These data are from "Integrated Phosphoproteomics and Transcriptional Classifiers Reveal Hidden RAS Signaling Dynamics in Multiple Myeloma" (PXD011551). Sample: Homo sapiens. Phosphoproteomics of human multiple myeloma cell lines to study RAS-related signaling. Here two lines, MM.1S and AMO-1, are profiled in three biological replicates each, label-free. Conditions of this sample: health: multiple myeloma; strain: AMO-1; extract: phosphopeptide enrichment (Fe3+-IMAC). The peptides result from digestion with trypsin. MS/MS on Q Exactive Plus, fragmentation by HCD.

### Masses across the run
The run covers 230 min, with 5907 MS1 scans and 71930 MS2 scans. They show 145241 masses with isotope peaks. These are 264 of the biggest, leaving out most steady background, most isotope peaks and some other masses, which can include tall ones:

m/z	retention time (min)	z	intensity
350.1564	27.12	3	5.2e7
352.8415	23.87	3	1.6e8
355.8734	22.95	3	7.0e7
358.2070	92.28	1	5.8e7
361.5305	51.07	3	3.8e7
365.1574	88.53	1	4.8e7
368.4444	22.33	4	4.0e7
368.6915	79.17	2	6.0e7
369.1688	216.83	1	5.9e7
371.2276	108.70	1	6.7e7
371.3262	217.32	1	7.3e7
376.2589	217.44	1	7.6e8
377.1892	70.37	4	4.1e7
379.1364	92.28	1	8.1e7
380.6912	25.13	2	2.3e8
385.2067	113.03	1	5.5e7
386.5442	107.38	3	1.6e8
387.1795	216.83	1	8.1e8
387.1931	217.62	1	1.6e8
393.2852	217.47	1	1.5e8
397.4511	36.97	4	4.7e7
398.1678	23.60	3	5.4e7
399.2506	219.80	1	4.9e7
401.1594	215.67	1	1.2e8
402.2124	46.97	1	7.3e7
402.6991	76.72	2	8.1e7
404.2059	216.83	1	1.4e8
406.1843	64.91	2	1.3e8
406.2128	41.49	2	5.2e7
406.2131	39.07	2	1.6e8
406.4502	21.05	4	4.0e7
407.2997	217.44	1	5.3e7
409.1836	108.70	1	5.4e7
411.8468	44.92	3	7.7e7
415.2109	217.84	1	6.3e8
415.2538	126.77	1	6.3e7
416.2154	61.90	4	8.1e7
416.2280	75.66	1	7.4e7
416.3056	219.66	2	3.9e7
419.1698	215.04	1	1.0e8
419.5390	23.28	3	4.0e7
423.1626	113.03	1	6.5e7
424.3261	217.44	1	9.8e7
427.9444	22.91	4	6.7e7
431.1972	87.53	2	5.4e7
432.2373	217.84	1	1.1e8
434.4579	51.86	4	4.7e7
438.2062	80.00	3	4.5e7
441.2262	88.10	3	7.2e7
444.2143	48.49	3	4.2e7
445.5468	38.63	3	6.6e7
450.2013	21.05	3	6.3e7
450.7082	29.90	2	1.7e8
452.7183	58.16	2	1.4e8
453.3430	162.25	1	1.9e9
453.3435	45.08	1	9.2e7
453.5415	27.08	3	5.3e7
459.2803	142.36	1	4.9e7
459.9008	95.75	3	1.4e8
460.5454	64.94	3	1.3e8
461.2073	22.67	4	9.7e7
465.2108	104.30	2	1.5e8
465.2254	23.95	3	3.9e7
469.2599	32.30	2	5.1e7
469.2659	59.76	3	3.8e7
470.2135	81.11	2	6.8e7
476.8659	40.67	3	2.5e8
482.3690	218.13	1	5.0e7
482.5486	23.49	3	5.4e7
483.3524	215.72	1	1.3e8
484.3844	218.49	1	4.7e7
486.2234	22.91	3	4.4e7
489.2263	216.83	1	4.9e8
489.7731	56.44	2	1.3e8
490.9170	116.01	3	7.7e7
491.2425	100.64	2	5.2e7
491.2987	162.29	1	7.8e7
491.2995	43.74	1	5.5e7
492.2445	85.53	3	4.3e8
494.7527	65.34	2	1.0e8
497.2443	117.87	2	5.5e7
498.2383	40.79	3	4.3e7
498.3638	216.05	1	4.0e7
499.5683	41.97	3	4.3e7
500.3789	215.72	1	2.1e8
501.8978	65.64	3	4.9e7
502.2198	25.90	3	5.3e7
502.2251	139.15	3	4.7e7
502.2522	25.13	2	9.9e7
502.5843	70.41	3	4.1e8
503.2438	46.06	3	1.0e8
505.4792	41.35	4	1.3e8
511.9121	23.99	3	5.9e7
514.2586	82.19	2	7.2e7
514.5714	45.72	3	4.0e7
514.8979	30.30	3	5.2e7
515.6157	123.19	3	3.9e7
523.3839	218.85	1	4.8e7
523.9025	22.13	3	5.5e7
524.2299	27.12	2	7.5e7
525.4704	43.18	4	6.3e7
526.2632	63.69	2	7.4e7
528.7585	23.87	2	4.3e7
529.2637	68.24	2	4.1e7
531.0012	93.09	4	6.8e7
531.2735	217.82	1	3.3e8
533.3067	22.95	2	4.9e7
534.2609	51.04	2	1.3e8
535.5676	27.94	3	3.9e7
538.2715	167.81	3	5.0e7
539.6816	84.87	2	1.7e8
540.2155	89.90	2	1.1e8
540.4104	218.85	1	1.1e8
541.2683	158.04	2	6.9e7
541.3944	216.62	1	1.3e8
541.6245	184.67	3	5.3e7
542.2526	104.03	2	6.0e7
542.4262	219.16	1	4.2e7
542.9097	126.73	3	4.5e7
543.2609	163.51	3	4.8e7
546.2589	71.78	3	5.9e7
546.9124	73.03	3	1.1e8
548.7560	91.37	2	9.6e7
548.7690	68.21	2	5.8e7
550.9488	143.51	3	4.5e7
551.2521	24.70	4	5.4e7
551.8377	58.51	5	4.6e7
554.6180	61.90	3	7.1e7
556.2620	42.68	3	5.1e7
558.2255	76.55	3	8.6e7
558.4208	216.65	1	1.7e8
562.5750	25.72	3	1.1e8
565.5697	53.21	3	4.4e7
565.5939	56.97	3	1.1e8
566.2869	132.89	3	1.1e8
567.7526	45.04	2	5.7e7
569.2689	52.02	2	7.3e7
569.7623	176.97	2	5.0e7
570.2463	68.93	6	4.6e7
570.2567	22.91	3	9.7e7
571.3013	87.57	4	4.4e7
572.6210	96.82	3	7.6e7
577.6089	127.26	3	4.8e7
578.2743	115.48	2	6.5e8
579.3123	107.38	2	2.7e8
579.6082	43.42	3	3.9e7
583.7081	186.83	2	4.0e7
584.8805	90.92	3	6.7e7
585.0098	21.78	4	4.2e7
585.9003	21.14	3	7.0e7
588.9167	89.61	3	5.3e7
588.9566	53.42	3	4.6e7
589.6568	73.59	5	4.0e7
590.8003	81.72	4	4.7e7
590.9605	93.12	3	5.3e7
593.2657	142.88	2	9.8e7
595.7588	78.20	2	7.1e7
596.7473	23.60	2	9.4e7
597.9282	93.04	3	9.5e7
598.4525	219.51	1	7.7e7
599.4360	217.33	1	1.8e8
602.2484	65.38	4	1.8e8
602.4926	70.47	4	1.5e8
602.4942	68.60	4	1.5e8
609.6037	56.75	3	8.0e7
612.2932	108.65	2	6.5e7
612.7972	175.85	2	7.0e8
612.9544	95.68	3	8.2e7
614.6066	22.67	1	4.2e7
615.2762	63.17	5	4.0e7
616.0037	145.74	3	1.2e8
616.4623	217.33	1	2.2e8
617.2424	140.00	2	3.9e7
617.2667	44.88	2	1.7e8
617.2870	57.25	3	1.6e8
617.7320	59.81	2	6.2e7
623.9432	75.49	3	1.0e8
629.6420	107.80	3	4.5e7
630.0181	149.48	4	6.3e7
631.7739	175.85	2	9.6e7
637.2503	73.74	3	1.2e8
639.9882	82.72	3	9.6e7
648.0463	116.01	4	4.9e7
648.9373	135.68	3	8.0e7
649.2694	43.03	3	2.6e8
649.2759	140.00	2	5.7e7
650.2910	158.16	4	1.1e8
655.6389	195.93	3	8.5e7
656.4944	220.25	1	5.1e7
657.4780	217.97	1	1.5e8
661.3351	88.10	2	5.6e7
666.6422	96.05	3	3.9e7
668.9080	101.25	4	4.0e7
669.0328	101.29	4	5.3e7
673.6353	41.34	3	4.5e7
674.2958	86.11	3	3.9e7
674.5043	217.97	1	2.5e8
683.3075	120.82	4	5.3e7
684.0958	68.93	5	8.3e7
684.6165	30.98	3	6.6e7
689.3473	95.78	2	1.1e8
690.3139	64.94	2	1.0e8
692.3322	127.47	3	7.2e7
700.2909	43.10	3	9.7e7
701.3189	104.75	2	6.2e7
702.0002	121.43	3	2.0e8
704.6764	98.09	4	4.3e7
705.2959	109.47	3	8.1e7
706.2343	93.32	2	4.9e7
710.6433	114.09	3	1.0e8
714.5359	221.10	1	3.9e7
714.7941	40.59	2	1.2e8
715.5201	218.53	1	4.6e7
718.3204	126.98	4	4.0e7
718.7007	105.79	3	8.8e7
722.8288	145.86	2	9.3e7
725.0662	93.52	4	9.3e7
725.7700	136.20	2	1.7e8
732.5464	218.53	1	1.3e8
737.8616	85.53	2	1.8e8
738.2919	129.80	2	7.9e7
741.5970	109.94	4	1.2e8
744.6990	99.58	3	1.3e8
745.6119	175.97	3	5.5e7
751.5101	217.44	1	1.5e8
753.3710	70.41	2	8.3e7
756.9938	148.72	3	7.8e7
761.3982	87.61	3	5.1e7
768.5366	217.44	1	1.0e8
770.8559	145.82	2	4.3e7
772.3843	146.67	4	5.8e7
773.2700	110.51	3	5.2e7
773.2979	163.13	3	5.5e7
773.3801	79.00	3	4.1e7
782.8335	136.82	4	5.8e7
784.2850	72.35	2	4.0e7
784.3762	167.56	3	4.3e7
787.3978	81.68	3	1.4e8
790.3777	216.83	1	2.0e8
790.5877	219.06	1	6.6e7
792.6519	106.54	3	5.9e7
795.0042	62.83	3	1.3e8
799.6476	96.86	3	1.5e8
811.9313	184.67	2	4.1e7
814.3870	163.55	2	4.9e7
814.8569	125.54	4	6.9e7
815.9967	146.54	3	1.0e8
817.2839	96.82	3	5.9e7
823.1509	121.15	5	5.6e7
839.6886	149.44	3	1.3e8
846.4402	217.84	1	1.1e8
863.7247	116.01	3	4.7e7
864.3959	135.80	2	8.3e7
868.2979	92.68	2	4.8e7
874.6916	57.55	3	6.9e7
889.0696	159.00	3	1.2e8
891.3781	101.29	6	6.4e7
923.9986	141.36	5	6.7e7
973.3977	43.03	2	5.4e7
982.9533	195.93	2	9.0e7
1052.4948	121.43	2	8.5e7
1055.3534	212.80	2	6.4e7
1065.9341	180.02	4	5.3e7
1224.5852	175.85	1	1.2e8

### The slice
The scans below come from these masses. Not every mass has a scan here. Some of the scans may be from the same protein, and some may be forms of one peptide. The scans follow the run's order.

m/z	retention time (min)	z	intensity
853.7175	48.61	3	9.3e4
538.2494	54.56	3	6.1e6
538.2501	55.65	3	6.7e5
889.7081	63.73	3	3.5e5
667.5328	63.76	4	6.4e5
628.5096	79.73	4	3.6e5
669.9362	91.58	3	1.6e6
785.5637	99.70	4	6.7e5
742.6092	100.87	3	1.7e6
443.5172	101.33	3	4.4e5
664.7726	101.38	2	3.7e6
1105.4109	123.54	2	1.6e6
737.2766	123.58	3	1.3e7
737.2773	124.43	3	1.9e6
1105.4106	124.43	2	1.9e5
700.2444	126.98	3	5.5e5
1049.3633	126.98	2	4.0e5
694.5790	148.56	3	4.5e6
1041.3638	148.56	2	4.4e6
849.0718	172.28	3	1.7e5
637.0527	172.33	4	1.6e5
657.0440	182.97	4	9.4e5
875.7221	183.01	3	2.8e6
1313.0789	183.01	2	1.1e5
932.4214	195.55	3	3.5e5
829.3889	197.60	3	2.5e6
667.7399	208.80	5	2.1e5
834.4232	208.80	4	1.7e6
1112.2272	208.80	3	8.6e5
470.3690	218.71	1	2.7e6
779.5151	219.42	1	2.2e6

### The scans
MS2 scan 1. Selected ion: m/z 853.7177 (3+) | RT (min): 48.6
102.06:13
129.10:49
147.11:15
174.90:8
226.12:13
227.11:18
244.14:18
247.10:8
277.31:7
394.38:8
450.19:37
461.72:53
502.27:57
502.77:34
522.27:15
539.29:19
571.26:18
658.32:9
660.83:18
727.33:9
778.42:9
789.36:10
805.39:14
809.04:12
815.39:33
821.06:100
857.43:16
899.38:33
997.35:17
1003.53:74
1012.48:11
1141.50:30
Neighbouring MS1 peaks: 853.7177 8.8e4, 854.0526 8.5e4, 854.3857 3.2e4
Annotation:
102.06 → imm E
129.10 → y1-18
147.11 → y1
226.12 → int PQ
227.11 → b2-17
244.14 → b2
450.19 → b9-98^2
502.27 → y8^2
522.27 → y4
571.26 → b11-98^2
658.32 → b6
660.83 → y11^2
778.42 → y6
821.06 → precursor-98^3
899.38 → b9-98
997.35 → b9
1003.53 → y8
1012.48 → b10-98
1141.50 → b11-98
Sequence: SRPTSEGS[+79.9663]DIESTEPQKQC[+57.0215]SKK, likely, 75%; else SRPTS[+79.9663]EGSDIESTEPQKQC[+57.0215]SKK, long shot, 10%; else SRPT[+79.9663]SEGSDIESTEPQKQC[+57.0215]SKK, long shot, 5%
Protein: La-related protein 7 (LARP7, Q4G0J3)

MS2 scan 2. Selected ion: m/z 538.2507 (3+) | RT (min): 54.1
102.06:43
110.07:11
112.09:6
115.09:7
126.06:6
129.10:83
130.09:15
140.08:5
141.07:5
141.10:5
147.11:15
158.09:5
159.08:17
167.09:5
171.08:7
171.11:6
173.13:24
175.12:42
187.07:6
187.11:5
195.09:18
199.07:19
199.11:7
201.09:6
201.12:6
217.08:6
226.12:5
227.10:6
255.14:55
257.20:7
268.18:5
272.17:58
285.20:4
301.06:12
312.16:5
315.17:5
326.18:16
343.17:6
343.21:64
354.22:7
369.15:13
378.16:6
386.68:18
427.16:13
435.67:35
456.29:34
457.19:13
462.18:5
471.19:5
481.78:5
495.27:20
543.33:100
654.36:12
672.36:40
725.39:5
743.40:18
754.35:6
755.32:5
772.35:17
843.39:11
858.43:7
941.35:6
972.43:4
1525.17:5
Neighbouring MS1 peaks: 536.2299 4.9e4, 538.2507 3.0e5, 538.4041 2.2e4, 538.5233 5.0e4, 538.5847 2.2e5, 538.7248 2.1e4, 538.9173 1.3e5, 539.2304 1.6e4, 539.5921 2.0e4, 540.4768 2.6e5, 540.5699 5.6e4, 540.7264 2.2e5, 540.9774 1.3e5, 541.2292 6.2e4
Annotation:
102.06 → imm E
112.09 → imm R-17
158.09 → y1-17
159.08 → int DA-28
173.13 → int SL-28
175.12 → y1
187.07 → int DA
199.07 → int SE-18
201.09 → int AE
201.12 → int SL
217.08 → int SE
255.14 → y2-17
268.18 → b2-17
272.17 → y2
285.20 → b2
326.18 → y3-17
343.21 → y3
354.22 → b3-98
369.15 → b6-18^2
378.16 → b6^2
386.68 → b7-98^2
427.16 → b7-17^2
435.67 → b7^2
456.29 → y4
462.18 → b8-18^2
471.19 → b8^2
543.33 → y5
654.36 → y6-18
672.36 → y6
725.39 → y7-18
743.40 → y7
755.32 → b6
772.35 → b7-98
843.39 → b8-98
858.43 → y8
941.35 → b8
972.43 → b9-98
Sequence: KRS[+79.9663]SSEDAESLAPR, likely, 65%; else KRSS[+79.9663]SEDAESLAPR, long shot, 20%; else KRSSS[+79.9663]EDAESLAPR, long shot, 15%
Protein: La-related protein 7 (LARP7, Q4G0J3)

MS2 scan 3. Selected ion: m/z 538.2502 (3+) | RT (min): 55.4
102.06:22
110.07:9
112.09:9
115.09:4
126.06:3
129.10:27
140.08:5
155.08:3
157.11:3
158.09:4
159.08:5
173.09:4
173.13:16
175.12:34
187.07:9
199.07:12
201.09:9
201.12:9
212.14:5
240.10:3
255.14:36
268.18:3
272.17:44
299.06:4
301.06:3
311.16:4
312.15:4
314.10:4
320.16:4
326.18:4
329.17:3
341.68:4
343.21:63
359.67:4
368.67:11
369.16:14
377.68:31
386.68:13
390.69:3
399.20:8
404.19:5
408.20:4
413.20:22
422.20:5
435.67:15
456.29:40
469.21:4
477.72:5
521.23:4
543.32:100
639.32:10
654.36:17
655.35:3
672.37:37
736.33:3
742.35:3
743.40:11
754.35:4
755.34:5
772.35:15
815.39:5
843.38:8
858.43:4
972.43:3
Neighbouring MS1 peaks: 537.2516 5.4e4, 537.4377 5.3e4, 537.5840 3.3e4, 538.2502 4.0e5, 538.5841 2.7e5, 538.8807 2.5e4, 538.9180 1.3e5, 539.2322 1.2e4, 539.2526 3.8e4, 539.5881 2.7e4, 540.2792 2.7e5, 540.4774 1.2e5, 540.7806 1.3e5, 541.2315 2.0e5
Annotation:
102.06 → imm E
112.09 → imm R-17
157.11 → y1-18
158.09 → y1-17
159.08 → int DA-28
173.09 → int AE-28
173.13 → int SL-28
175.12 → y1
187.07 → int DA
201.09 → int AE
201.12 → int SL
255.14 → y2-17
268.18 → b2-17
272.17 → y2
326.18 → y3-17
329.17 → b6-98^2
343.21 → y3
386.68 → b7-98^2
422.20 → b8-98^2
435.67 → b7^2
456.29 → y4
543.32 → y5
654.36 → y6-18
672.37 → y6
858.43 → y8
972.43 → b9-98
Sequence: KRS[+79.9663]SSEDAESLAPR, long shot, 35%; else KRSS[+79.9663]SEDAESLAPR, long shot, 35%; else KRSSS[+79.9663]EDAESLAPR, long shot, 30%
Protein: La-related protein 7 (LARP7, Q4G0J3)

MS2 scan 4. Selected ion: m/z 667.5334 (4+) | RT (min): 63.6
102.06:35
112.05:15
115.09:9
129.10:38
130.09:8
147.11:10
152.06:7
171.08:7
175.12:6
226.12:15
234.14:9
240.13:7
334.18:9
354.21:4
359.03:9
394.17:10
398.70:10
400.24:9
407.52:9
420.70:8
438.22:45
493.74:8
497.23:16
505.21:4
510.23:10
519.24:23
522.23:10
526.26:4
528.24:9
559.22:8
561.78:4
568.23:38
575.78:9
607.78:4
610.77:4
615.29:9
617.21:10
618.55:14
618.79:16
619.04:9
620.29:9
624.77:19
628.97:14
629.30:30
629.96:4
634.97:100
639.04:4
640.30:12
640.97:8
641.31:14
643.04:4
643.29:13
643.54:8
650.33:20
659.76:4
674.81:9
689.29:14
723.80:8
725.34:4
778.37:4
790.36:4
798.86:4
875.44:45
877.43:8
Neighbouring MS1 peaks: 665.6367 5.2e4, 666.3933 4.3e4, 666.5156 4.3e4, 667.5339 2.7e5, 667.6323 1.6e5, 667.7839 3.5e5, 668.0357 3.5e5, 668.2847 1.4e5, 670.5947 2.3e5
Annotation:
102.06 → imm E
129.10 → y1-18
130.09 → y1-17
147.11 → y1
234.14 → y2
334.18 → b6-98^2
354.21 → int PQK
394.17 → y3
398.70 → b7-98^2
400.24 → b3
438.22 → y7^2
493.74 → y8-18^2
505.21 → y4-17
522.23 → y4
568.23 → b10-98^2
617.21 → b10^2
624.77 → b11-98^2
643.04 → precursor-98^4
643.29 → precursor-98^4+i
650.33 → y5
689.29 → b12-98^2
778.37 → y6
875.44 → y7
Sequence: RSRPTS[+79.9663]EGS[+79.9663]DIESTEPQKQC[+57.0215]SK, likely, 65%; else RSRPT[+79.9663]SEGS[+79.9663]DIESTEPQKQC[+57.0215]SK, long shot, 25%
Protein: La-related protein 7 (LARP7, Q4G0J3)

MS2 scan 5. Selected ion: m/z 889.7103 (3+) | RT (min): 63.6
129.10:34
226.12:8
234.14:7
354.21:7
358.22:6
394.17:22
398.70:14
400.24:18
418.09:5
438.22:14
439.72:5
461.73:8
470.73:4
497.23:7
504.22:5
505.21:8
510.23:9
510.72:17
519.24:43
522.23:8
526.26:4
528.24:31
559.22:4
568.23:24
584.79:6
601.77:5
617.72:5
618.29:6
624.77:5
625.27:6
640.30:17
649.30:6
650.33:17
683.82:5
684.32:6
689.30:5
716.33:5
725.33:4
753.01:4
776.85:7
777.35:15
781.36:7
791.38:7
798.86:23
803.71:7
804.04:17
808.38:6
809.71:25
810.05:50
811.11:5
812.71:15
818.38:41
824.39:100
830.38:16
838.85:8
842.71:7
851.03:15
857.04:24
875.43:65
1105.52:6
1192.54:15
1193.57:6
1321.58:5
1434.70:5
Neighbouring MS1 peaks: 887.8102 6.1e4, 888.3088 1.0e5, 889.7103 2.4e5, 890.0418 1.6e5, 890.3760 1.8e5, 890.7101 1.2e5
Annotation:
129.10 → y1-18
234.14 → y2
354.21 → int PQK
394.17 → y3
398.70 → b7-98^2
400.24 → b3
438.22 → y7^2
504.22 → y4-18
505.21 → y4-17
510.72 → b9-98^2
522.23 → y4
568.23 → b10-98^2
624.77 → b11-98^2
625.27 → b11-98^2+i
650.33 → y5
689.30 → b12-98^2
857.04 → precursor-98^3
875.43 → y7
1105.52 → y9
1192.54 → y10
1321.58 → y11
1434.70 → y12
Sequence: RSRPTS[+79.9663]EGS[+79.9663]DIESTEPQKQC[+57.0215]SK, toss-up, 55%; else RSRPT[+79.9663]SEGS[+79.9663]DIESTEPQKQC[+57.0215]SK, long shot, 30%; else RS[+79.9663]RPTSEGS[+79.9663]DIESTEPQKQC[+57.0215]SK, long shot, 5%
Protein: La-related protein 7 (LARP7, Q4G0J3)

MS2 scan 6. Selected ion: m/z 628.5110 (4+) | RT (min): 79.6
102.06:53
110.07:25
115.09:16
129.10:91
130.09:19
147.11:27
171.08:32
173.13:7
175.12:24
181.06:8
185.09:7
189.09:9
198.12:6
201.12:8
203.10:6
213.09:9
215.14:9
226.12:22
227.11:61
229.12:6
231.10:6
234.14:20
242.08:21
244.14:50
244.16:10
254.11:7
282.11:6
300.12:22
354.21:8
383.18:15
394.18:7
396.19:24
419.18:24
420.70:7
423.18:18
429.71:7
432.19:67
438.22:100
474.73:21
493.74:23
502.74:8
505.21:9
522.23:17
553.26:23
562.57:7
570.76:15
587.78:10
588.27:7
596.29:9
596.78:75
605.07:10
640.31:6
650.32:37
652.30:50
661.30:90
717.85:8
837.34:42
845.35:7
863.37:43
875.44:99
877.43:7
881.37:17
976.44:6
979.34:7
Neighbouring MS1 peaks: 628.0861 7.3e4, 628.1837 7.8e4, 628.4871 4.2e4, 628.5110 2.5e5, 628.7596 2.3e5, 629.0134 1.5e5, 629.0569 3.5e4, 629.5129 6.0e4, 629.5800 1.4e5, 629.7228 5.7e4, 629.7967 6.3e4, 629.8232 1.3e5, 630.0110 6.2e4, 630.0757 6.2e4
Annotation:
102.06 → imm E
129.10 → y1-18
130.09 → y1-17
147.11 → y1
171.08 → int ST-18
189.09 → int ST
198.12 → int PQ-28
201.12 → int DI-28
203.10 → int TE-28
213.09 → int TE-18
226.12 → int PQ
227.11 → b2-17
229.12 → int DI
231.10 → int TE
234.14 → y2
244.14 → b2
354.21 → int PQK
394.18 → y3
429.71 → y7-17^2
438.22 → y7^2
493.74 → y8-18^2
502.74 → y8^2
505.21 → y4-17
522.23 → y4
553.26 → y9^2
587.78 → y10-18^2
588.27 → y10-17^2
596.78 → y10^2
640.31 → b6-98
650.32 → y5
652.30 → y11-18^2
661.30 → y11^2
717.85 → y12^2
875.44 → y7
Sequence: SRPTS[+79.9663]EGS[+79.9663]DIESTEPQKQC[+57.0215]SK, toss-up, 55%; else SRPT[+79.9663]SEGS[+79.9663]DIESTEPQKQC[+57.0215]SK, long shot, 30%; else SRPT[+79.9663]S[+79.9663]EGSDIESTEPQKQC[+57.0215]SK, long shot, 10%
Protein: La-related protein 7 (LARP7, Q4G0J3)

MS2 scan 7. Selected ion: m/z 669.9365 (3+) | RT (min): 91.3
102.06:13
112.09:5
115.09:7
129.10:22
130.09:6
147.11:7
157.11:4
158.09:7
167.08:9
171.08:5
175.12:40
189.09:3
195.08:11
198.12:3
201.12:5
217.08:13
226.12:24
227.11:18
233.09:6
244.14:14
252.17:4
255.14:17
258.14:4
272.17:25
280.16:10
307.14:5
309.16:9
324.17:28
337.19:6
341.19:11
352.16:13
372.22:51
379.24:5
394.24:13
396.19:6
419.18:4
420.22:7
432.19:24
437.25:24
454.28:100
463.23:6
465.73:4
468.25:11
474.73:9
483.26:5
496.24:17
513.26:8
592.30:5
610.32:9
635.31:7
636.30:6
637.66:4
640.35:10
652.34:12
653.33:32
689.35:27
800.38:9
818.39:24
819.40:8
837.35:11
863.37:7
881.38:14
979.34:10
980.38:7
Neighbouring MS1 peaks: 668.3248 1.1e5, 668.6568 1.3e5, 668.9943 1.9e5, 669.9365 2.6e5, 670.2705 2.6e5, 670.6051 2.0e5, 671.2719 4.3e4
Annotation:
102.06 → imm E
112.09 → imm R-17
129.10 → y1-18
130.09 → y1-17
147.11 → y1
227.11 → b2-17
244.14 → b2
258.14 → y2-17
324.17 → b3-17
341.19 → b3
372.22 → y3
483.26 → y4-18
689.35 → y6
800.38 → y7-18
818.39 → y7
979.34 → b9-98
Sequence: SRPTS[+79.9663]EGS[+79.9663]DIESTEPQK, toss-up, 40%; else SRPT[+79.9663]SEGS[+79.9663]DIESTEPQK, long shot, 30%; else SRPT[+79.9663]S[+79.9663]EGSDIESTEPQK, long shot, 15%
Protein: La-related protein 7 (LARP7, Q4G0J3)

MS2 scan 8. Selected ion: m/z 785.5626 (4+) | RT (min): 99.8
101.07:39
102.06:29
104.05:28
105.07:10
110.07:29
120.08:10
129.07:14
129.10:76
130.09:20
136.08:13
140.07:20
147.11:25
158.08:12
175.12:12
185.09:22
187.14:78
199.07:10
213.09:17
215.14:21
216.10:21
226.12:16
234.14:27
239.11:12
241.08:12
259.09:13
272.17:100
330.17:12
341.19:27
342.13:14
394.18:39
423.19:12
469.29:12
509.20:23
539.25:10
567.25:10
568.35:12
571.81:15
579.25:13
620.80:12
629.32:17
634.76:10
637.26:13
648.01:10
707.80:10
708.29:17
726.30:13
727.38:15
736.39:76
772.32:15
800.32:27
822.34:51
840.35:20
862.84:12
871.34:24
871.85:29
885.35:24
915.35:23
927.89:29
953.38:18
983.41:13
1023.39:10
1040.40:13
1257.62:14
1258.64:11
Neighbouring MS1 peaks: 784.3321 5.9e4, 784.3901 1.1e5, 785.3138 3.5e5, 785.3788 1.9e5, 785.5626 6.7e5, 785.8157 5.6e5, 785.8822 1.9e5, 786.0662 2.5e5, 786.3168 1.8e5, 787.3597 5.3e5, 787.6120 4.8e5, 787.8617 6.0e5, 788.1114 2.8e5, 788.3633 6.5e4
Annotation:
101.07 → imm Q
102.06 → a1
104.05 → imm M
110.07 → imm H
129.10 → y1-18
130.09 → y1-17
136.08 → imm Y
147.11 → y1
213.09 → b2-18
216.10 → int SQ
234.14 → y2
239.11 → int TH
241.08 → int EE-18
259.09 → int EE
342.13 → b3-17
394.18 → y3
509.20 → y4
579.25 → y9^2
634.76 → y10-17^2
637.26 → y5
707.80 → y11^2
708.29 → b6-18
726.30 → b6
772.32 → y12^2
800.32 → y6
822.34 → b7-18
840.35 → b7
871.34 → y14-98^2
871.85 → y14-98^2+i
915.35 → y7
927.89 → y15-98^2
953.38 → b8-18
1040.40 → b9-18
Sequence: ETQTHENMSQLS[+79.9663]EEEQNKDYQDC[+57.0215]SK as its M+1 isotope, very likely, 95%
Protein: Kanadaptin (SLC4A1AP, Q9BWU0)

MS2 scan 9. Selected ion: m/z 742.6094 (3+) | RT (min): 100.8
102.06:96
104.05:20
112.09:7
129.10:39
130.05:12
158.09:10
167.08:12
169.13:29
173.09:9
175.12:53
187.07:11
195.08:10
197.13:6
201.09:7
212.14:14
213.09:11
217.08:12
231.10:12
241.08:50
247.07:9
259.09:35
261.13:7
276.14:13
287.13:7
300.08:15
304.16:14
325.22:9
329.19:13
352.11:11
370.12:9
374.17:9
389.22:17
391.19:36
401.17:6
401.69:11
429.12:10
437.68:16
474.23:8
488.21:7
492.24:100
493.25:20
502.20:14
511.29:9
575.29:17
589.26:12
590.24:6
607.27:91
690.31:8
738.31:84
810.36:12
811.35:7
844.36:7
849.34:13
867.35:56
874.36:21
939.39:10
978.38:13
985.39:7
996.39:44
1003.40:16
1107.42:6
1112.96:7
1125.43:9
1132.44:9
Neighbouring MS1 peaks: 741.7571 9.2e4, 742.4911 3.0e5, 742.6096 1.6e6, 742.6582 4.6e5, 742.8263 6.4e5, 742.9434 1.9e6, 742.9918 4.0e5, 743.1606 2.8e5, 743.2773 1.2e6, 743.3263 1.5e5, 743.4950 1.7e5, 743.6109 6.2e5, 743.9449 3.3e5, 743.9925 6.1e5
Annotation:
102.06 → imm E
104.05 → imm M
112.09 → imm R-17
158.09 → y1-17
175.12 → y1
187.07 → int GE
212.14 → b2-64
217.08 → int DT
231.10 → int EE-28
241.08 → int EE-18
247.07 → int MD
259.09 → int EE
261.13 → int M[+15.9949]L
276.14 → b2
287.13 → y2-17
304.16 → y2
325.22 → b3-64
374.17 → y3-17
389.22 → b3
391.19 → y3
437.68 → b8-98^2
474.23 → y4-18
492.24 → y4
502.20 → b9-98^2
511.29 → b5-64
575.29 → b5
589.26 → y5-18
590.24 → y5-17
607.27 → y5
690.31 → b6
738.31 → y6
849.34 → y7-18
867.35 → y7
874.36 → b8-98
978.38 → y8-18
996.39 → y8
1003.40 → b9-98
1107.42 → y9-18
1125.43 → y9
1132.44 → b10-98
Sequence: KM[+15.9949]LGEDS[+79.9663]DEEEEMDTSER, near certain, 99%
Protein: Kanadaptin (SLC4A1AP, Q9BWU0)

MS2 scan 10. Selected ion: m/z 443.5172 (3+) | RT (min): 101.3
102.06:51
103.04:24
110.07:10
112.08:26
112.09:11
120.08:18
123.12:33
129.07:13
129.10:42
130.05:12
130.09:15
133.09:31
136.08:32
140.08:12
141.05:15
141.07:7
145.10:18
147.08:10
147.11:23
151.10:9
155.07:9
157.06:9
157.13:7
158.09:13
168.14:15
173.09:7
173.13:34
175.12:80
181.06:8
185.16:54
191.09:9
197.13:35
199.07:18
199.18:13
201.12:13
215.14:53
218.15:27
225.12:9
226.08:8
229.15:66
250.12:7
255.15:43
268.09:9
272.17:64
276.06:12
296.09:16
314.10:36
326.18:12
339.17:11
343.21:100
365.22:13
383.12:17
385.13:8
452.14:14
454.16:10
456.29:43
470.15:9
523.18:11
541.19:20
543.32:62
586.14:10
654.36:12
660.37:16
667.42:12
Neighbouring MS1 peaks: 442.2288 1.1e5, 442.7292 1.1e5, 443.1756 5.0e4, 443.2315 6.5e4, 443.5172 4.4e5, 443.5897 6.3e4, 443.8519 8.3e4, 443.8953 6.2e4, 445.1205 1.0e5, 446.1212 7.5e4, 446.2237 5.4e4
Annotation:
102.06 → imm E
112.09 → imm R-17
157.06 → b2-98
158.09 → y1-17
175.12 → y1
255.15 → y2-17
272.17 → y2
326.18 → y3-17
343.21 → y3
456.29 → y4
543.32 → y5
586.14 → b5
654.36 → y6-18
Sequence: SS[+79.9663]SEDAESLAPR, toss-up, 50%; else S[+79.9663]SSEDAESLAPR, long shot, 30%; else SSS[+79.9663]EDAESLAPR, long shot, 15%
Protein: La-related protein 7 (LARP7, Q4G0J3)

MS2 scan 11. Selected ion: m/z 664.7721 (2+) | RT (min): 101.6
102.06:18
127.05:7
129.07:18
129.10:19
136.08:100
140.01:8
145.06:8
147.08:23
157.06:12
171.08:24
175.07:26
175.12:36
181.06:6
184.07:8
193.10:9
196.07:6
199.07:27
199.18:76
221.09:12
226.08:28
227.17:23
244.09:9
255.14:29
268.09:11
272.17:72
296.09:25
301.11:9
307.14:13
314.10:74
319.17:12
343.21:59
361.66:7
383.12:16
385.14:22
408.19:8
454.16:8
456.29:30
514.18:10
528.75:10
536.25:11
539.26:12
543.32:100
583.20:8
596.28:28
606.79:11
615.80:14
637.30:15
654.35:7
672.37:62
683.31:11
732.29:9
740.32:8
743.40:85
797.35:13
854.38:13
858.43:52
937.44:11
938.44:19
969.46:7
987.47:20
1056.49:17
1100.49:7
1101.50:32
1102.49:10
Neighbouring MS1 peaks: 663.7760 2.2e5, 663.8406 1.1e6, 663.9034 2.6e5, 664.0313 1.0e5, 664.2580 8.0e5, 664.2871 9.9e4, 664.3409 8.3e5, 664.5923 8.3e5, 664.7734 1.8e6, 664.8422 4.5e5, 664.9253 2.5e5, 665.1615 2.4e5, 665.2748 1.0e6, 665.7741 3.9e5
Annotation:
102.06 → imm E
147.08 → a2
157.06 → b2-18
175.07 → b2
175.12 → y1
244.09 → b3-98
255.14 → y2-17
272.17 → y2
343.21 → y3
456.29 → y4
528.75 → y10-98^2
543.32 → y5
654.35 → y6-18
672.37 → y6
743.40 → y7
858.43 → y8
969.46 → y9-18
987.47 → y9
1056.49 → y10-98
Sequence: SSS[+79.9663]EDAESLAPR, near certain, 98%
Protein: La-related protein 7 (LARP7, Q4G0J3)
Likely co-fragmented peptide: IIYGGSVTGATC[+57.0215]K (2+, m/z 663.84): b2 227.17, y2 307.14, y3 408.19, y5 536.25, y6 637.30, y10 937.44

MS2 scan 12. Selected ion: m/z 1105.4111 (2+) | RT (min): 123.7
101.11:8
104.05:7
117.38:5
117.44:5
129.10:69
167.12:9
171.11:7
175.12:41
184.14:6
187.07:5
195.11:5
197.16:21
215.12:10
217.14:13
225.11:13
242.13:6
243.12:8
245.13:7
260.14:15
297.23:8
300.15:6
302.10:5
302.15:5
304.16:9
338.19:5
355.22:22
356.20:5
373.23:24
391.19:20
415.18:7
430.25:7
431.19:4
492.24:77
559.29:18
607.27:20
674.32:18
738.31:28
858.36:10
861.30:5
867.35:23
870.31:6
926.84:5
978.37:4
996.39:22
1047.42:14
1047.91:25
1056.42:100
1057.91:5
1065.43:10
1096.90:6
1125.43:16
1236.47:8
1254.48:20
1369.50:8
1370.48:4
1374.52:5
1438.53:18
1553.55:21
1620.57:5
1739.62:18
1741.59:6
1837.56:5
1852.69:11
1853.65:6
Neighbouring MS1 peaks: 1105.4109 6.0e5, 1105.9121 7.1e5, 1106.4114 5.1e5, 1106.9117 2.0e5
Compared with scan 9, the neutral mass is about 16.00 Da lighter. The peaks in common include that scan's y2, y3, y4, y5, y6, y7, y8 and y9. Shifted by that mass: scan 9's b2 to 260.14, b3 to 373.23, b5 to 559.29, b6 to 674.32.
Annotation:
101.11 → a1
104.05 → imm M
171.11 → int LG
175.12 → y1
187.07 → int GE
217.14 → int ML-28
242.13 → b2-18
243.12 → b2-17
245.13 → int ML
260.14 → b2
300.15 → int LGE
302.10 → int GED
302.15 → int MLG
304.16 → y2
355.22 → b3-18
373.23 → b3
391.19 → y3
415.18 → int LGED
430.25 → b4
431.19 → int MLGE
492.24 → y4
559.29 → b5
607.27 → y5
674.32 → b6
738.31 → y6
858.36 → b8-98
867.35 → y7
870.31 → y15-98^2
926.84 → y16-98^2
996.39 → y8
1056.42 → precursor-98^2
1096.90 → precursor-17^2
1125.43 → y9
1236.47 → y10-18
1254.48 → y10
1369.50 → y11
1374.52 → b12-98
1438.53 → y12-98
1553.55 → y13-98
1739.62 → y15-98
1852.69 → y16-98
Sequence: KMLGEDS[+79.9663]DEEEEMDTSER, near certain, 99%
Protein: Kanadaptin (SLC4A1AP, Q9BWU0)

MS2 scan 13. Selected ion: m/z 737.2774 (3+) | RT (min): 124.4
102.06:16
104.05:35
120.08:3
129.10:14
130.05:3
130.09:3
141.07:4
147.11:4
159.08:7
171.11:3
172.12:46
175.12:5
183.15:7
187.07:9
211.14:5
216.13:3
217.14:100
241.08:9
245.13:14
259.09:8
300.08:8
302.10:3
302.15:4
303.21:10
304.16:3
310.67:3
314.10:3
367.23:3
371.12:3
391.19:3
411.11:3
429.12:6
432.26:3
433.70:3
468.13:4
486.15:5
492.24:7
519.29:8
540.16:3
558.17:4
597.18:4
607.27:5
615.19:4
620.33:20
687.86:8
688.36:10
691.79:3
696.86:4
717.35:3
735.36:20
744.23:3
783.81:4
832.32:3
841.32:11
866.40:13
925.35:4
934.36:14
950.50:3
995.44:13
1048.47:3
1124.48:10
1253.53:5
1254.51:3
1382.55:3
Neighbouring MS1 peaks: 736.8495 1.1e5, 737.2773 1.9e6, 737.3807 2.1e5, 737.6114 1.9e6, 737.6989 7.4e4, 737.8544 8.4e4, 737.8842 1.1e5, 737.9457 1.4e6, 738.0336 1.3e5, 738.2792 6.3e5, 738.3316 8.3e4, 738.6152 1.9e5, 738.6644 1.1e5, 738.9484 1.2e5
Annotation:
102.06 → imm E
104.05 → imm M
129.10 → y1-18
130.09 → y1-17
147.11 → y1
159.08 → int GE-28
171.11 → int LG
187.07 → int GE
217.14 → a2
241.08 → int EE-18
245.13 → b2
259.09 → int EE
302.10 → int GED
302.15 → b3
303.21 → y2
310.67 → y5^2
432.26 → y3
433.70 → y7^2
519.29 → y4
620.33 → y5
691.79 → y11^2
717.35 → y6-18
735.36 → y6
783.81 → y13-98^2
841.32 → y14-98^2
866.40 → y7
934.36 → y16-98^2
995.44 → y8
1124.48 → y9
1253.53 → y10
Sequence: MLGEDS[+79.9663]DEEEEMDTSERK, near certain, 99%
Protein: Kanadaptin (SLC4A1AP, Q9BWU0)

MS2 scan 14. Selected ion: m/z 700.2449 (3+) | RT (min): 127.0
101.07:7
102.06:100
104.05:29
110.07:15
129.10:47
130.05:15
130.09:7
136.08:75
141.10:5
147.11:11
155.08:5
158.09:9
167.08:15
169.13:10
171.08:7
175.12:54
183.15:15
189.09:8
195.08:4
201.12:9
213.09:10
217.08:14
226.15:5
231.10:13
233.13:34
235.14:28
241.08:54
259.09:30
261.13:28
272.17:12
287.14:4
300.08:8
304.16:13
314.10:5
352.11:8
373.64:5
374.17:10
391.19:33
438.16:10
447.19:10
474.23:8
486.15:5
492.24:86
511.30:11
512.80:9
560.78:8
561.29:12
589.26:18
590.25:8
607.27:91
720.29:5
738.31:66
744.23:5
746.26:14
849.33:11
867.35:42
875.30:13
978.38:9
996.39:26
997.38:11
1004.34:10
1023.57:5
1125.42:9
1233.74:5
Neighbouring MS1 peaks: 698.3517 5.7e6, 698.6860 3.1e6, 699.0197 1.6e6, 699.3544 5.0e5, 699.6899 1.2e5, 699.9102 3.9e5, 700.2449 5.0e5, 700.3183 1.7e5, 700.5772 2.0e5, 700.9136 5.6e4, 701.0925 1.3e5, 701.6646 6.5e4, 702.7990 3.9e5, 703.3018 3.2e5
Annotation:
102.06 → imm E
104.05 → imm M
158.09 → y1-17
171.08 → int TS-18
175.12 → y1
189.09 → int TS
217.08 → int DT
231.10 → int EE-28
233.13 → a2
241.08 → int EE-18
259.09 → int EE
261.13 → b2
287.14 → y2-17
304.16 → y2
374.17 → y3-17
391.19 → y3
447.19 → b4
474.23 → y4-18
492.24 → y4
589.26 → y5-18
607.27 → y5
720.29 → y6-18
738.31 → y6
746.26 → b7-98
849.33 → y7-18
867.35 → y7
978.38 → y8-18
996.39 → y8
Sequence: M[+15.9949]LGEDS[+79.9663]DEEEEMDTSER as its M+1 isotope, near certain, 99%
Protein: Kanadaptin (SLC4A1AP, Q9BWU0)

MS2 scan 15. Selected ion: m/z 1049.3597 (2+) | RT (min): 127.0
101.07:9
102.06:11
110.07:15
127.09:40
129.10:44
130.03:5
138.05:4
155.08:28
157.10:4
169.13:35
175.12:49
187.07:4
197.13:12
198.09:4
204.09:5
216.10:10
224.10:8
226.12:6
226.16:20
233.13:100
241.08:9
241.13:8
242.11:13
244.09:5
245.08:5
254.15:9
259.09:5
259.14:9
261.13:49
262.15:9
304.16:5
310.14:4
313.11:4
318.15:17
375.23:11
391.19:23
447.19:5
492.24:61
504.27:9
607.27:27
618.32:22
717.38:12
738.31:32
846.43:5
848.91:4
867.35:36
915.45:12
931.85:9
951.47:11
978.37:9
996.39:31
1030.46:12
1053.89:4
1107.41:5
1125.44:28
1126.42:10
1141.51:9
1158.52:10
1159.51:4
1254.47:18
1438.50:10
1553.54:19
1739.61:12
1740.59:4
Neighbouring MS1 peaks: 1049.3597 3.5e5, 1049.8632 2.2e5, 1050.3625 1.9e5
Relative to scan 9, this peptide measures about 128.10 Da lighter. Recurring here: that scan's y2, y3, y4, y5, y6, y7, y8 and y9. Moved by the same mass: scan 9's b3 to 261.13 (b2 here), b5 to 447.19 (b4 here).
Annotation:
102.06 → imm E
175.12 → y1
187.07 → int GE
197.13 → b2-64
233.13 → a2
241.08 → int EE-18
245.08 → int ED
254.15 → b3-64
259.09 → int EE
261.13 → b2
304.16 → y2
318.15 → b3
391.19 → y3
447.19 → b4
492.24 → y4
607.27 → y5
738.31 → y6
867.35 → y7
978.37 → y8-18
996.39 → y8
1107.41 → y9-18
1125.44 → y9
1254.47 → y10
1553.54 → y13-98
1739.61 → y15-98
Sequence: M[+15.9949]LGEDS[+79.9663]DEEEEMDTSER, near certain, 99%
Protein: Kanadaptin (SLC4A1AP, Q9BWU0)

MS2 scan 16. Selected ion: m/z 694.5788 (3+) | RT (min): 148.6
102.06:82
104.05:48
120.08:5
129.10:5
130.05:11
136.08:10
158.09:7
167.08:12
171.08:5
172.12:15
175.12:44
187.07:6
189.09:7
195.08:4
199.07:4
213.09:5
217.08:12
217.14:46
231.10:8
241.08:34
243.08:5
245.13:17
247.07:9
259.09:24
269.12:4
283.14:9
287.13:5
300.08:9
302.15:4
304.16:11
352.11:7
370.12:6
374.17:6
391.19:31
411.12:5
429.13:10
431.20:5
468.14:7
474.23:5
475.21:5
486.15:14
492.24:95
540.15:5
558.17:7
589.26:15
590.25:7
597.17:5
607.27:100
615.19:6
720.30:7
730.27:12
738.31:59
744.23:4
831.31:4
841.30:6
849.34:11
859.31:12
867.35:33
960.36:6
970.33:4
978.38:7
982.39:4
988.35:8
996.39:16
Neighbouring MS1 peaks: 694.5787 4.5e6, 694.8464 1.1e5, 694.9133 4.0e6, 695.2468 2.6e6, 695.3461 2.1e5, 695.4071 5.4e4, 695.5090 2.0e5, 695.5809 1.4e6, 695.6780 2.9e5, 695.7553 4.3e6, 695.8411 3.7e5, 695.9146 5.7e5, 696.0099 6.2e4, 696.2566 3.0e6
Compared with scan 15, the neutral mass is about 15.99 Da lighter. Shared peaks include that scan's y1, y2, y3, y4, y5, y6, y7 and y8. Shifted by that mass: scan 15's b2 to 245.13, b3 to 302.15, b4 to 431.20.
Annotation:
102.06 → imm E
104.05 → imm M
158.09 → y1-17
171.08 → int TS-18
175.12 → y1
187.07 → int GE
189.09 → int TS
199.07 → int DT-18
217.08 → int DT
217.14 → a2
231.10 → int EE-28
241.08 → int EE-18
245.13 → b2
247.07 → int MD
259.09 → int EE
287.13 → y2-17
302.15 → b3
304.16 → y2
374.17 → y3-17
391.19 → y3
431.20 → b4
474.23 → y4-18
475.21 → y4-17
492.24 → y4
589.26 → y5-18
607.27 → y5
720.30 → y6-18
730.27 → b7-98
738.31 → y6
849.34 → y7-18
859.31 → b8-98
867.35 → y7
978.38 → y8-18
988.35 → b9-98
996.39 → y8
Sequence: MLGEDS[+79.9663]DEEEEMDTSER, near certain, 99%
Protein: Kanadaptin (SLC4A1AP, Q9BWU0)

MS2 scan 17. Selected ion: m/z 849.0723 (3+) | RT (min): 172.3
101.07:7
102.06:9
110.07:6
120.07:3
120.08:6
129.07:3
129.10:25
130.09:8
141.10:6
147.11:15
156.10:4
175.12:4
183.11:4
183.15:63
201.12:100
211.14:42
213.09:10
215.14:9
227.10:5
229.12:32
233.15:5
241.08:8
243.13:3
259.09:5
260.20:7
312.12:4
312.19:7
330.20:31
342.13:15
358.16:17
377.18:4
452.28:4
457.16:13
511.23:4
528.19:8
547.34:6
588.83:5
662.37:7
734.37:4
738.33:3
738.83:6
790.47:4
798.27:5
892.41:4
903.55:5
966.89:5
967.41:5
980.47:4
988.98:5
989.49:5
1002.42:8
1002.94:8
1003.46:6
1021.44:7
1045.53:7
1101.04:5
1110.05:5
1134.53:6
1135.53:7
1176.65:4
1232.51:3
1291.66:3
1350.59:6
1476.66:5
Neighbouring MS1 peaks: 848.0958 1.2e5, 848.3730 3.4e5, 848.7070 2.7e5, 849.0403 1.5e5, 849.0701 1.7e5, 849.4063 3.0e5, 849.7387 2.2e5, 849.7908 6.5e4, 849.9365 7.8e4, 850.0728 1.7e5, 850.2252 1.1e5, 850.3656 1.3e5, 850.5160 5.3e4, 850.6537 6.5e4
Annotation:
102.06 → imm E
129.10 → y1-18
130.09 → y1-17
147.11 → y1
201.12 → a2
229.12 → b2
260.20 → y2
358.16 → b3
452.28 → y8^2
547.34 → y5
588.83 → y11^2
662.37 → y6
790.47 → y7
903.55 → y8
1045.53 → y19-98^2
1110.05 → y20-98^2
1176.65 → y11
1291.66 → y12
Sequence: DIEIS[+79.9663]TEEEKDTGDLKDSSLLK, likely, 65%; else DIEIST[+79.9663]EEEKDTGDLKDSSLLK, long shot, 25%
Protein: La-related protein 7 (LARP7, Q4G0J3)

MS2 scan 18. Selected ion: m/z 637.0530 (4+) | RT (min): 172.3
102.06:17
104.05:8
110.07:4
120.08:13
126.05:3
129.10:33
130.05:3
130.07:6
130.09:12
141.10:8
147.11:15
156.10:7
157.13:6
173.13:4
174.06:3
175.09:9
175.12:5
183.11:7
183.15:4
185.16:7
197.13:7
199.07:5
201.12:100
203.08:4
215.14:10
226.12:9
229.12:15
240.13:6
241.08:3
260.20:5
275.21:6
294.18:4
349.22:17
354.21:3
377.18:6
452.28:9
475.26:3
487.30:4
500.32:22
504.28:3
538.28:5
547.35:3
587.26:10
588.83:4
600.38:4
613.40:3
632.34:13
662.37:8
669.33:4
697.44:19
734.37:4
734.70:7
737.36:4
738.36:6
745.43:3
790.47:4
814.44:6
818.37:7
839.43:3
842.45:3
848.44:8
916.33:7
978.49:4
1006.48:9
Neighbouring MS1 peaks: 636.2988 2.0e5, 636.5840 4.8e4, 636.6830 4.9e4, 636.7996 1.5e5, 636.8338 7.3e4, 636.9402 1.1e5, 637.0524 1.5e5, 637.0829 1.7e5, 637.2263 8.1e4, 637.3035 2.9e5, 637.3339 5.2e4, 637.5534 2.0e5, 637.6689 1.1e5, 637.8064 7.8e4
Annotation:
102.06 → imm E
129.10 → y1-18
130.09 → y1-17
147.11 → y1
201.12 → a2
229.12 → b2
260.20 → y2
452.28 → y8^2
547.35 → y5
588.83 → y11^2
662.37 → y6
790.47 → y7
839.43 → y15^2
Sequence: DIEIS[+79.9663]TEEEKDTGDLKDSSLLK, likely, 65%; else DIEIST[+79.9663]EEEKDTGDLKDSSLLK, long shot, 20%
Protein: La-related protein 7 (LARP7, Q4G0J3)

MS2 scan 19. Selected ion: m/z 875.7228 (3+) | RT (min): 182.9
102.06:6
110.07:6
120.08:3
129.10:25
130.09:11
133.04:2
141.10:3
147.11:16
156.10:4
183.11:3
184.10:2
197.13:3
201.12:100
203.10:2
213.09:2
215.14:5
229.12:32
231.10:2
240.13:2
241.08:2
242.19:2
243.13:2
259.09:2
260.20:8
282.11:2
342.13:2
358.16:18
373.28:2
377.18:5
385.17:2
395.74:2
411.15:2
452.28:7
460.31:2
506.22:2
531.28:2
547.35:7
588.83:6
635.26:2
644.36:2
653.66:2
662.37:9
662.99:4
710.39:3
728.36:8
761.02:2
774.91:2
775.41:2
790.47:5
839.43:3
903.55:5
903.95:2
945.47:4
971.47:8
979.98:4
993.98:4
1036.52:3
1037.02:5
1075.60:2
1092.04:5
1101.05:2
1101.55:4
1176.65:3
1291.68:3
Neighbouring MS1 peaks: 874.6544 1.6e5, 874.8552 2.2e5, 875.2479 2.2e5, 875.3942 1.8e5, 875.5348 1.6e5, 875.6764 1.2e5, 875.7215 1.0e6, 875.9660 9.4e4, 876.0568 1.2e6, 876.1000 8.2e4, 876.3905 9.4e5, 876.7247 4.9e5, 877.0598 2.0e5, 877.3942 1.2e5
Annotation:
102.06 → imm E
129.10 → y1-18
130.09 → y1-17
147.11 → y1
201.12 → a2
215.14 → int IE-28
229.12 → b2
231.10 → int EE-28
241.08 → int EE-18
242.19 → y2-18
243.13 → int IE
259.09 → int EE
260.20 → y2
358.16 → b3
373.28 → y3
395.74 → y7^2
452.28 → y8^2
460.31 → y4
547.35 → y5
588.83 → y11^2
644.36 → y6-18
662.37 → y6
710.39 → y13^2
774.91 → y14^2
775.41 → y14^2+i
790.47 → y7
839.43 → y15^2
903.55 → y8
903.95 → y16^2
945.47 → y17-98^2
1075.60 → y10
1176.65 → y11
1291.68 → y12
Sequence: DIEIS[+79.9663]T[+79.9663]EEEKDTGDLKDSSLLK, near certain, 99%
Protein: La-related protein 7 (LARP7, Q4G0J3)

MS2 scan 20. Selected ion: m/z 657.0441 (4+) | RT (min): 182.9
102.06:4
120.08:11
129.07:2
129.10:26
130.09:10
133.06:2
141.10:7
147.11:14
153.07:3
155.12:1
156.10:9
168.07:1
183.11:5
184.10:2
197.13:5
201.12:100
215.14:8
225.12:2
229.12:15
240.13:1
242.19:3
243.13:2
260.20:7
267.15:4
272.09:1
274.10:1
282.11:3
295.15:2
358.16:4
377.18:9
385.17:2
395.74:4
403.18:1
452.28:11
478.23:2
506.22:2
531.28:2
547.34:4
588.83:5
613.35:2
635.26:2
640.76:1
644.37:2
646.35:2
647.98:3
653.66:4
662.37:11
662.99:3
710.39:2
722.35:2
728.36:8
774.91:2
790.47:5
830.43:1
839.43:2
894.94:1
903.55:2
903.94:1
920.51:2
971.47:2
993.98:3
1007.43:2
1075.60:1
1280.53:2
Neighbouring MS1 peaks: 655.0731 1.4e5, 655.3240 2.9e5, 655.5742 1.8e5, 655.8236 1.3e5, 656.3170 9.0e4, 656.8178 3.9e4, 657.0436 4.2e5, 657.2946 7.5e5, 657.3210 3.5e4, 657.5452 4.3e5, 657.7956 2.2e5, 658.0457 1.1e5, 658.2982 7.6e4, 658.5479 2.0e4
Same neutral mass as scan 19, at another charge and at about the same time. Shared peaks include scan 19's y8, y8^2, y10, y11^2, y13^2, y14^2, y15^2 and y16^2.
Annotation:
102.06 → imm E
129.10 → y1-18
130.09 → y1-17
147.11 → y1
201.12 → a2
215.14 → int IE-28
225.12 → int IE-18
229.12 → b2
242.19 → y2-18
243.13 → int IE
260.20 → y2
358.16 → b3
395.74 → y7^2
403.18 → int DSSL
452.28 → y8^2
547.34 → y5
588.83 → y11^2
644.37 → y6-18
662.37 → y6
710.39 → y13^2
774.91 → y14^2
790.47 → y7
830.43 → y15-18^2
839.43 → y15^2
894.94 → y16-18^2
903.55 → y8
903.94 → y16^2
1075.60 → y10
Sequence: DIEIS[+79.9663]T[+79.9663]EEEKDTGDLKDSSLLK, near certain, 99%
Protein: La-related protein 7 (LARP7, Q4G0J3)

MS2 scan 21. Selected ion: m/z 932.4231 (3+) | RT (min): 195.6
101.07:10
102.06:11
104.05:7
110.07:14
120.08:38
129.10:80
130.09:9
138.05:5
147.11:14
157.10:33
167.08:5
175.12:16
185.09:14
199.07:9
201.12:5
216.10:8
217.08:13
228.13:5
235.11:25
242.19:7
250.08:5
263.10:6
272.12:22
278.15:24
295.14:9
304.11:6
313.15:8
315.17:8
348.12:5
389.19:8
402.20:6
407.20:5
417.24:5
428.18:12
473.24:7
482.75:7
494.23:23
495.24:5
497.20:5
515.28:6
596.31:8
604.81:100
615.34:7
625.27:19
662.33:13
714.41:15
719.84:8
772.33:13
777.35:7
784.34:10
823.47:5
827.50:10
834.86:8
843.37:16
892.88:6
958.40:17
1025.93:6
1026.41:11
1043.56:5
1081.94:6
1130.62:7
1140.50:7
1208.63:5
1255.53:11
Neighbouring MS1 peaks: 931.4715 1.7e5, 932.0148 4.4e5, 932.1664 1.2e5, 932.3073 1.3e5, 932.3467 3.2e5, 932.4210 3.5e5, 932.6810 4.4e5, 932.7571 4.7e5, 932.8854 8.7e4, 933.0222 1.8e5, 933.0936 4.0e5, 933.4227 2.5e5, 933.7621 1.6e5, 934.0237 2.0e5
Annotation:
101.07 → imm Q
102.06 → imm E
104.05 → imm M
120.08 → imm F
129.10 → y1-18
130.09 → y1-17
147.11 → y1
242.19 → b2
272.12 → int SPS
278.15 → y2
295.14 → int PSQ-18
304.11 → int SES
313.15 → int PSQ
315.17 → int SQV
348.12 → int MSE
389.19 → y3-18
402.20 → int SSQV
407.20 → y3
428.18 → int PSQD
494.23 → y4
615.34 → b6
625.27 → y5
714.41 → b7
772.33 → y6
784.34 → y14-98^2
827.50 → b8
843.37 → y7
958.40 → y8
1043.56 → b10
1140.50 → y10-98
1255.53 → y11-98
Sequence: LKASSQVLSESPSQDS[+79.9663]LDAFMSEMK, very likely, 90%; else LKASSQVLSESPS[+79.9663]QDSLDAFMSEMK, long shot, 5%
Protein: Kanadaptin (SLC4A1AP, Q9BWU0)

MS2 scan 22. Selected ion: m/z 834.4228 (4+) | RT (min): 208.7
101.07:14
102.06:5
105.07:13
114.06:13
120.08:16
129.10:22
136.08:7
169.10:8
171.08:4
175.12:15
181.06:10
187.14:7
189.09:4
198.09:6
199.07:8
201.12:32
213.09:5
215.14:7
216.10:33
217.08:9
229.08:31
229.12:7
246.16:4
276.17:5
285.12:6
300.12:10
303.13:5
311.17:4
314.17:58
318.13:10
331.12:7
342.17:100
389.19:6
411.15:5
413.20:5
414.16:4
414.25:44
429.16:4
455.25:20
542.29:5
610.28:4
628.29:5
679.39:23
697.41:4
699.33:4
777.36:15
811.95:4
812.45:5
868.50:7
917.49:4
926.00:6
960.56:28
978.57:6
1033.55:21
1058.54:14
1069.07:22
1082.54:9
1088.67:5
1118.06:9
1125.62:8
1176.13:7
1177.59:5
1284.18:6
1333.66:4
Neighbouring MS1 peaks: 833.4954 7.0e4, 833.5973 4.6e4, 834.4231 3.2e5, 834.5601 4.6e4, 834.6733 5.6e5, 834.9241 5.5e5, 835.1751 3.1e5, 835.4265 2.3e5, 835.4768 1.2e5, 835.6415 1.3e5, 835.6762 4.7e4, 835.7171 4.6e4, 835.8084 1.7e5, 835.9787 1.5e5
Annotation:
101.07 → imm Q
102.06 → imm E
114.06 → b1
120.08 → imm F
169.10 → int PA
175.12 → y1
187.14 → int TL-28
189.09 → int SE-28
198.09 → int SQ-18
199.07 → int SE-18
201.12 → int LS
215.14 → int TL
216.10 → int SQ
217.08 → int SE
229.08 → b2
229.12 → int DI
246.16 → y2
276.17 → int FK
285.12 → int SQS-18
300.12 → int SET-18
303.13 → int SQS
314.17 → a3
318.13 → int SET
331.12 → int SQD
342.17 → b3
389.19 → y7^2
414.25 → y4
455.25 → b4
542.29 → b5
679.39 → y7-98
777.36 → y7
811.95 → y16-98^2
812.45 → y16-98^2+i
868.50 → y17-98^2
917.49 → y17^2
926.00 → y18-98^2
960.56 → y10-98
1033.55 → y20-98^2
1058.54 → y10
1069.07 → y21-98^2
1082.54 → y20^2
1118.06 → y21^2
1125.62 → y22-98^2
1176.13 → y23-98^2
1284.18 → y25-98^2
Sequence: [+42.0106]-ADILSQSETLASQDLSGDFKKPALPVS[+79.9663]PAAR, near certain, 99%
Protein: Kanadaptin (SLC4A1AP, Q9BWU0)

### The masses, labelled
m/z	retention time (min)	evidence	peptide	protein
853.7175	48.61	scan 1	SRPTSEGS[+79.9663]DIESTEPQKQC[+57.0215]SKK (site uncertain)	LARP7
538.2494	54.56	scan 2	KRS[+79.9663]SSEDAESLAPR (site uncertain)	LARP7
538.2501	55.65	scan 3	KRS[+79.9663]SSEDAESLAPR (site uncertain)	LARP7
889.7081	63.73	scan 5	RSRPTS[+79.9663]EGS[+79.9663]DIESTEPQKQC[+57.0215]SK (site uncertain)	LARP7
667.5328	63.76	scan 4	RSRPTS[+79.9663]EGS[+79.9663]DIESTEPQKQC[+57.0215]SK (site uncertain)	LARP7
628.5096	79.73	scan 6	SRPTS[+79.9663]EGS[+79.9663]DIESTEPQKQC[+57.0215]SK (site uncertain)	LARP7
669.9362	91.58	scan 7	SRPTS[+79.9663]EGS[+79.9663]DIESTEPQK (site uncertain)	LARP7
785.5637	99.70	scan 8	ETQTHENMSQLS[+79.9663]EEEQNKDYQDC[+57.0215]SK as its M+1 isotope	SLC4A1AP
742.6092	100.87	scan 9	KM[+15.9949]LGEDS[+79.9663]DEEEEMDTSER	SLC4A1AP
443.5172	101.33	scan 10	SS[+79.9663]SEDAESLAPR (site uncertain)	LARP7
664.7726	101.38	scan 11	SSS[+79.9663]EDAESLAPR	LARP7
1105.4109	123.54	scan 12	KMLGEDS[+79.9663]DEEEEMDTSER	SLC4A1AP
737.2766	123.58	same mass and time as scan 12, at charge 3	KMLGEDS[+79.9663]DEEEEMDTSER	SLC4A1AP
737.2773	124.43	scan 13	MLGEDS[+79.9663]DEEEEMDTSERK	SLC4A1AP
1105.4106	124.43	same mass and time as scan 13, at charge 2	MLGEDS[+79.9663]DEEEEMDTSERK	SLC4A1AP
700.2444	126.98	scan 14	M[+15.9949]LGEDS[+79.9663]DEEEEMDTSER as its M+1 isotope	SLC4A1AP
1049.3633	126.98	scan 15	M[+15.9949]LGEDS[+79.9663]DEEEEMDTSER	SLC4A1AP
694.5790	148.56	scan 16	MLGEDS[+79.9663]DEEEEMDTSER	SLC4A1AP
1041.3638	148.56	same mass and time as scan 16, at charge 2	MLGEDS[+79.9663]DEEEEMDTSER	SLC4A1AP
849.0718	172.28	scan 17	DIEIS[+79.9663]TEEEKDTGDLKDSSLLK (site uncertain)	LARP7
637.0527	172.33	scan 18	DIEIS[+79.9663]TEEEKDTGDLKDSSLLK (site uncertain)	LARP7
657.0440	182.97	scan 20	DIEIS[+79.9663]T[+79.9663]EEEKDTGDLKDSSLLK	LARP7
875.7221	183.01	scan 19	DIEIS[+79.9663]T[+79.9663]EEEKDTGDLKDSSLLK	LARP7
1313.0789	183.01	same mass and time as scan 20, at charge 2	DIEIS[+79.9663]T[+79.9663]EEEKDTGDLKDSSLLK	LARP7
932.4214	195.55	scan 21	LKASSQVLSESPSQDS[+79.9663]LDAFMSEMK (site uncertain)	SLC4A1AP
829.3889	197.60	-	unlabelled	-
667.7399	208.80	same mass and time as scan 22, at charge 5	[+42.0106]-ADILSQSETLASQDLSGDFKKPALPVS[+79.9663]PAAR	SLC4A1AP
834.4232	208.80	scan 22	[+42.0106]-ADILSQSETLASQDLSGDFKKPALPVS[+79.9663]PAAR	SLC4A1AP
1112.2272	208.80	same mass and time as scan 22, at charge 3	[+42.0106]-ADILSQSETLASQDLSGDFKKPALPVS[+79.9663]PAAR	SLC4A1AP
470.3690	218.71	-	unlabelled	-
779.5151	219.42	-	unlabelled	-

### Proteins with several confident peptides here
- Scans 1, 2, 3, 4, 5, 6, 7, 10, 11, 17, 18, 19 and 20: 7 peptides of La-related protein 7 (LARP7, Q4G0J3). These scans cover residues 253-275, 296-309 and 333-354 of its 582 residues.
- Scans 8, 9, 12, 13, 14, 15, 16, 21 and 22: 6 peptides of Kanadaptin (SLC4A1AP, Q9BWU0). These scans cover residues 2-32, 252-270, 466-490 and 647-671 of its 742 residues.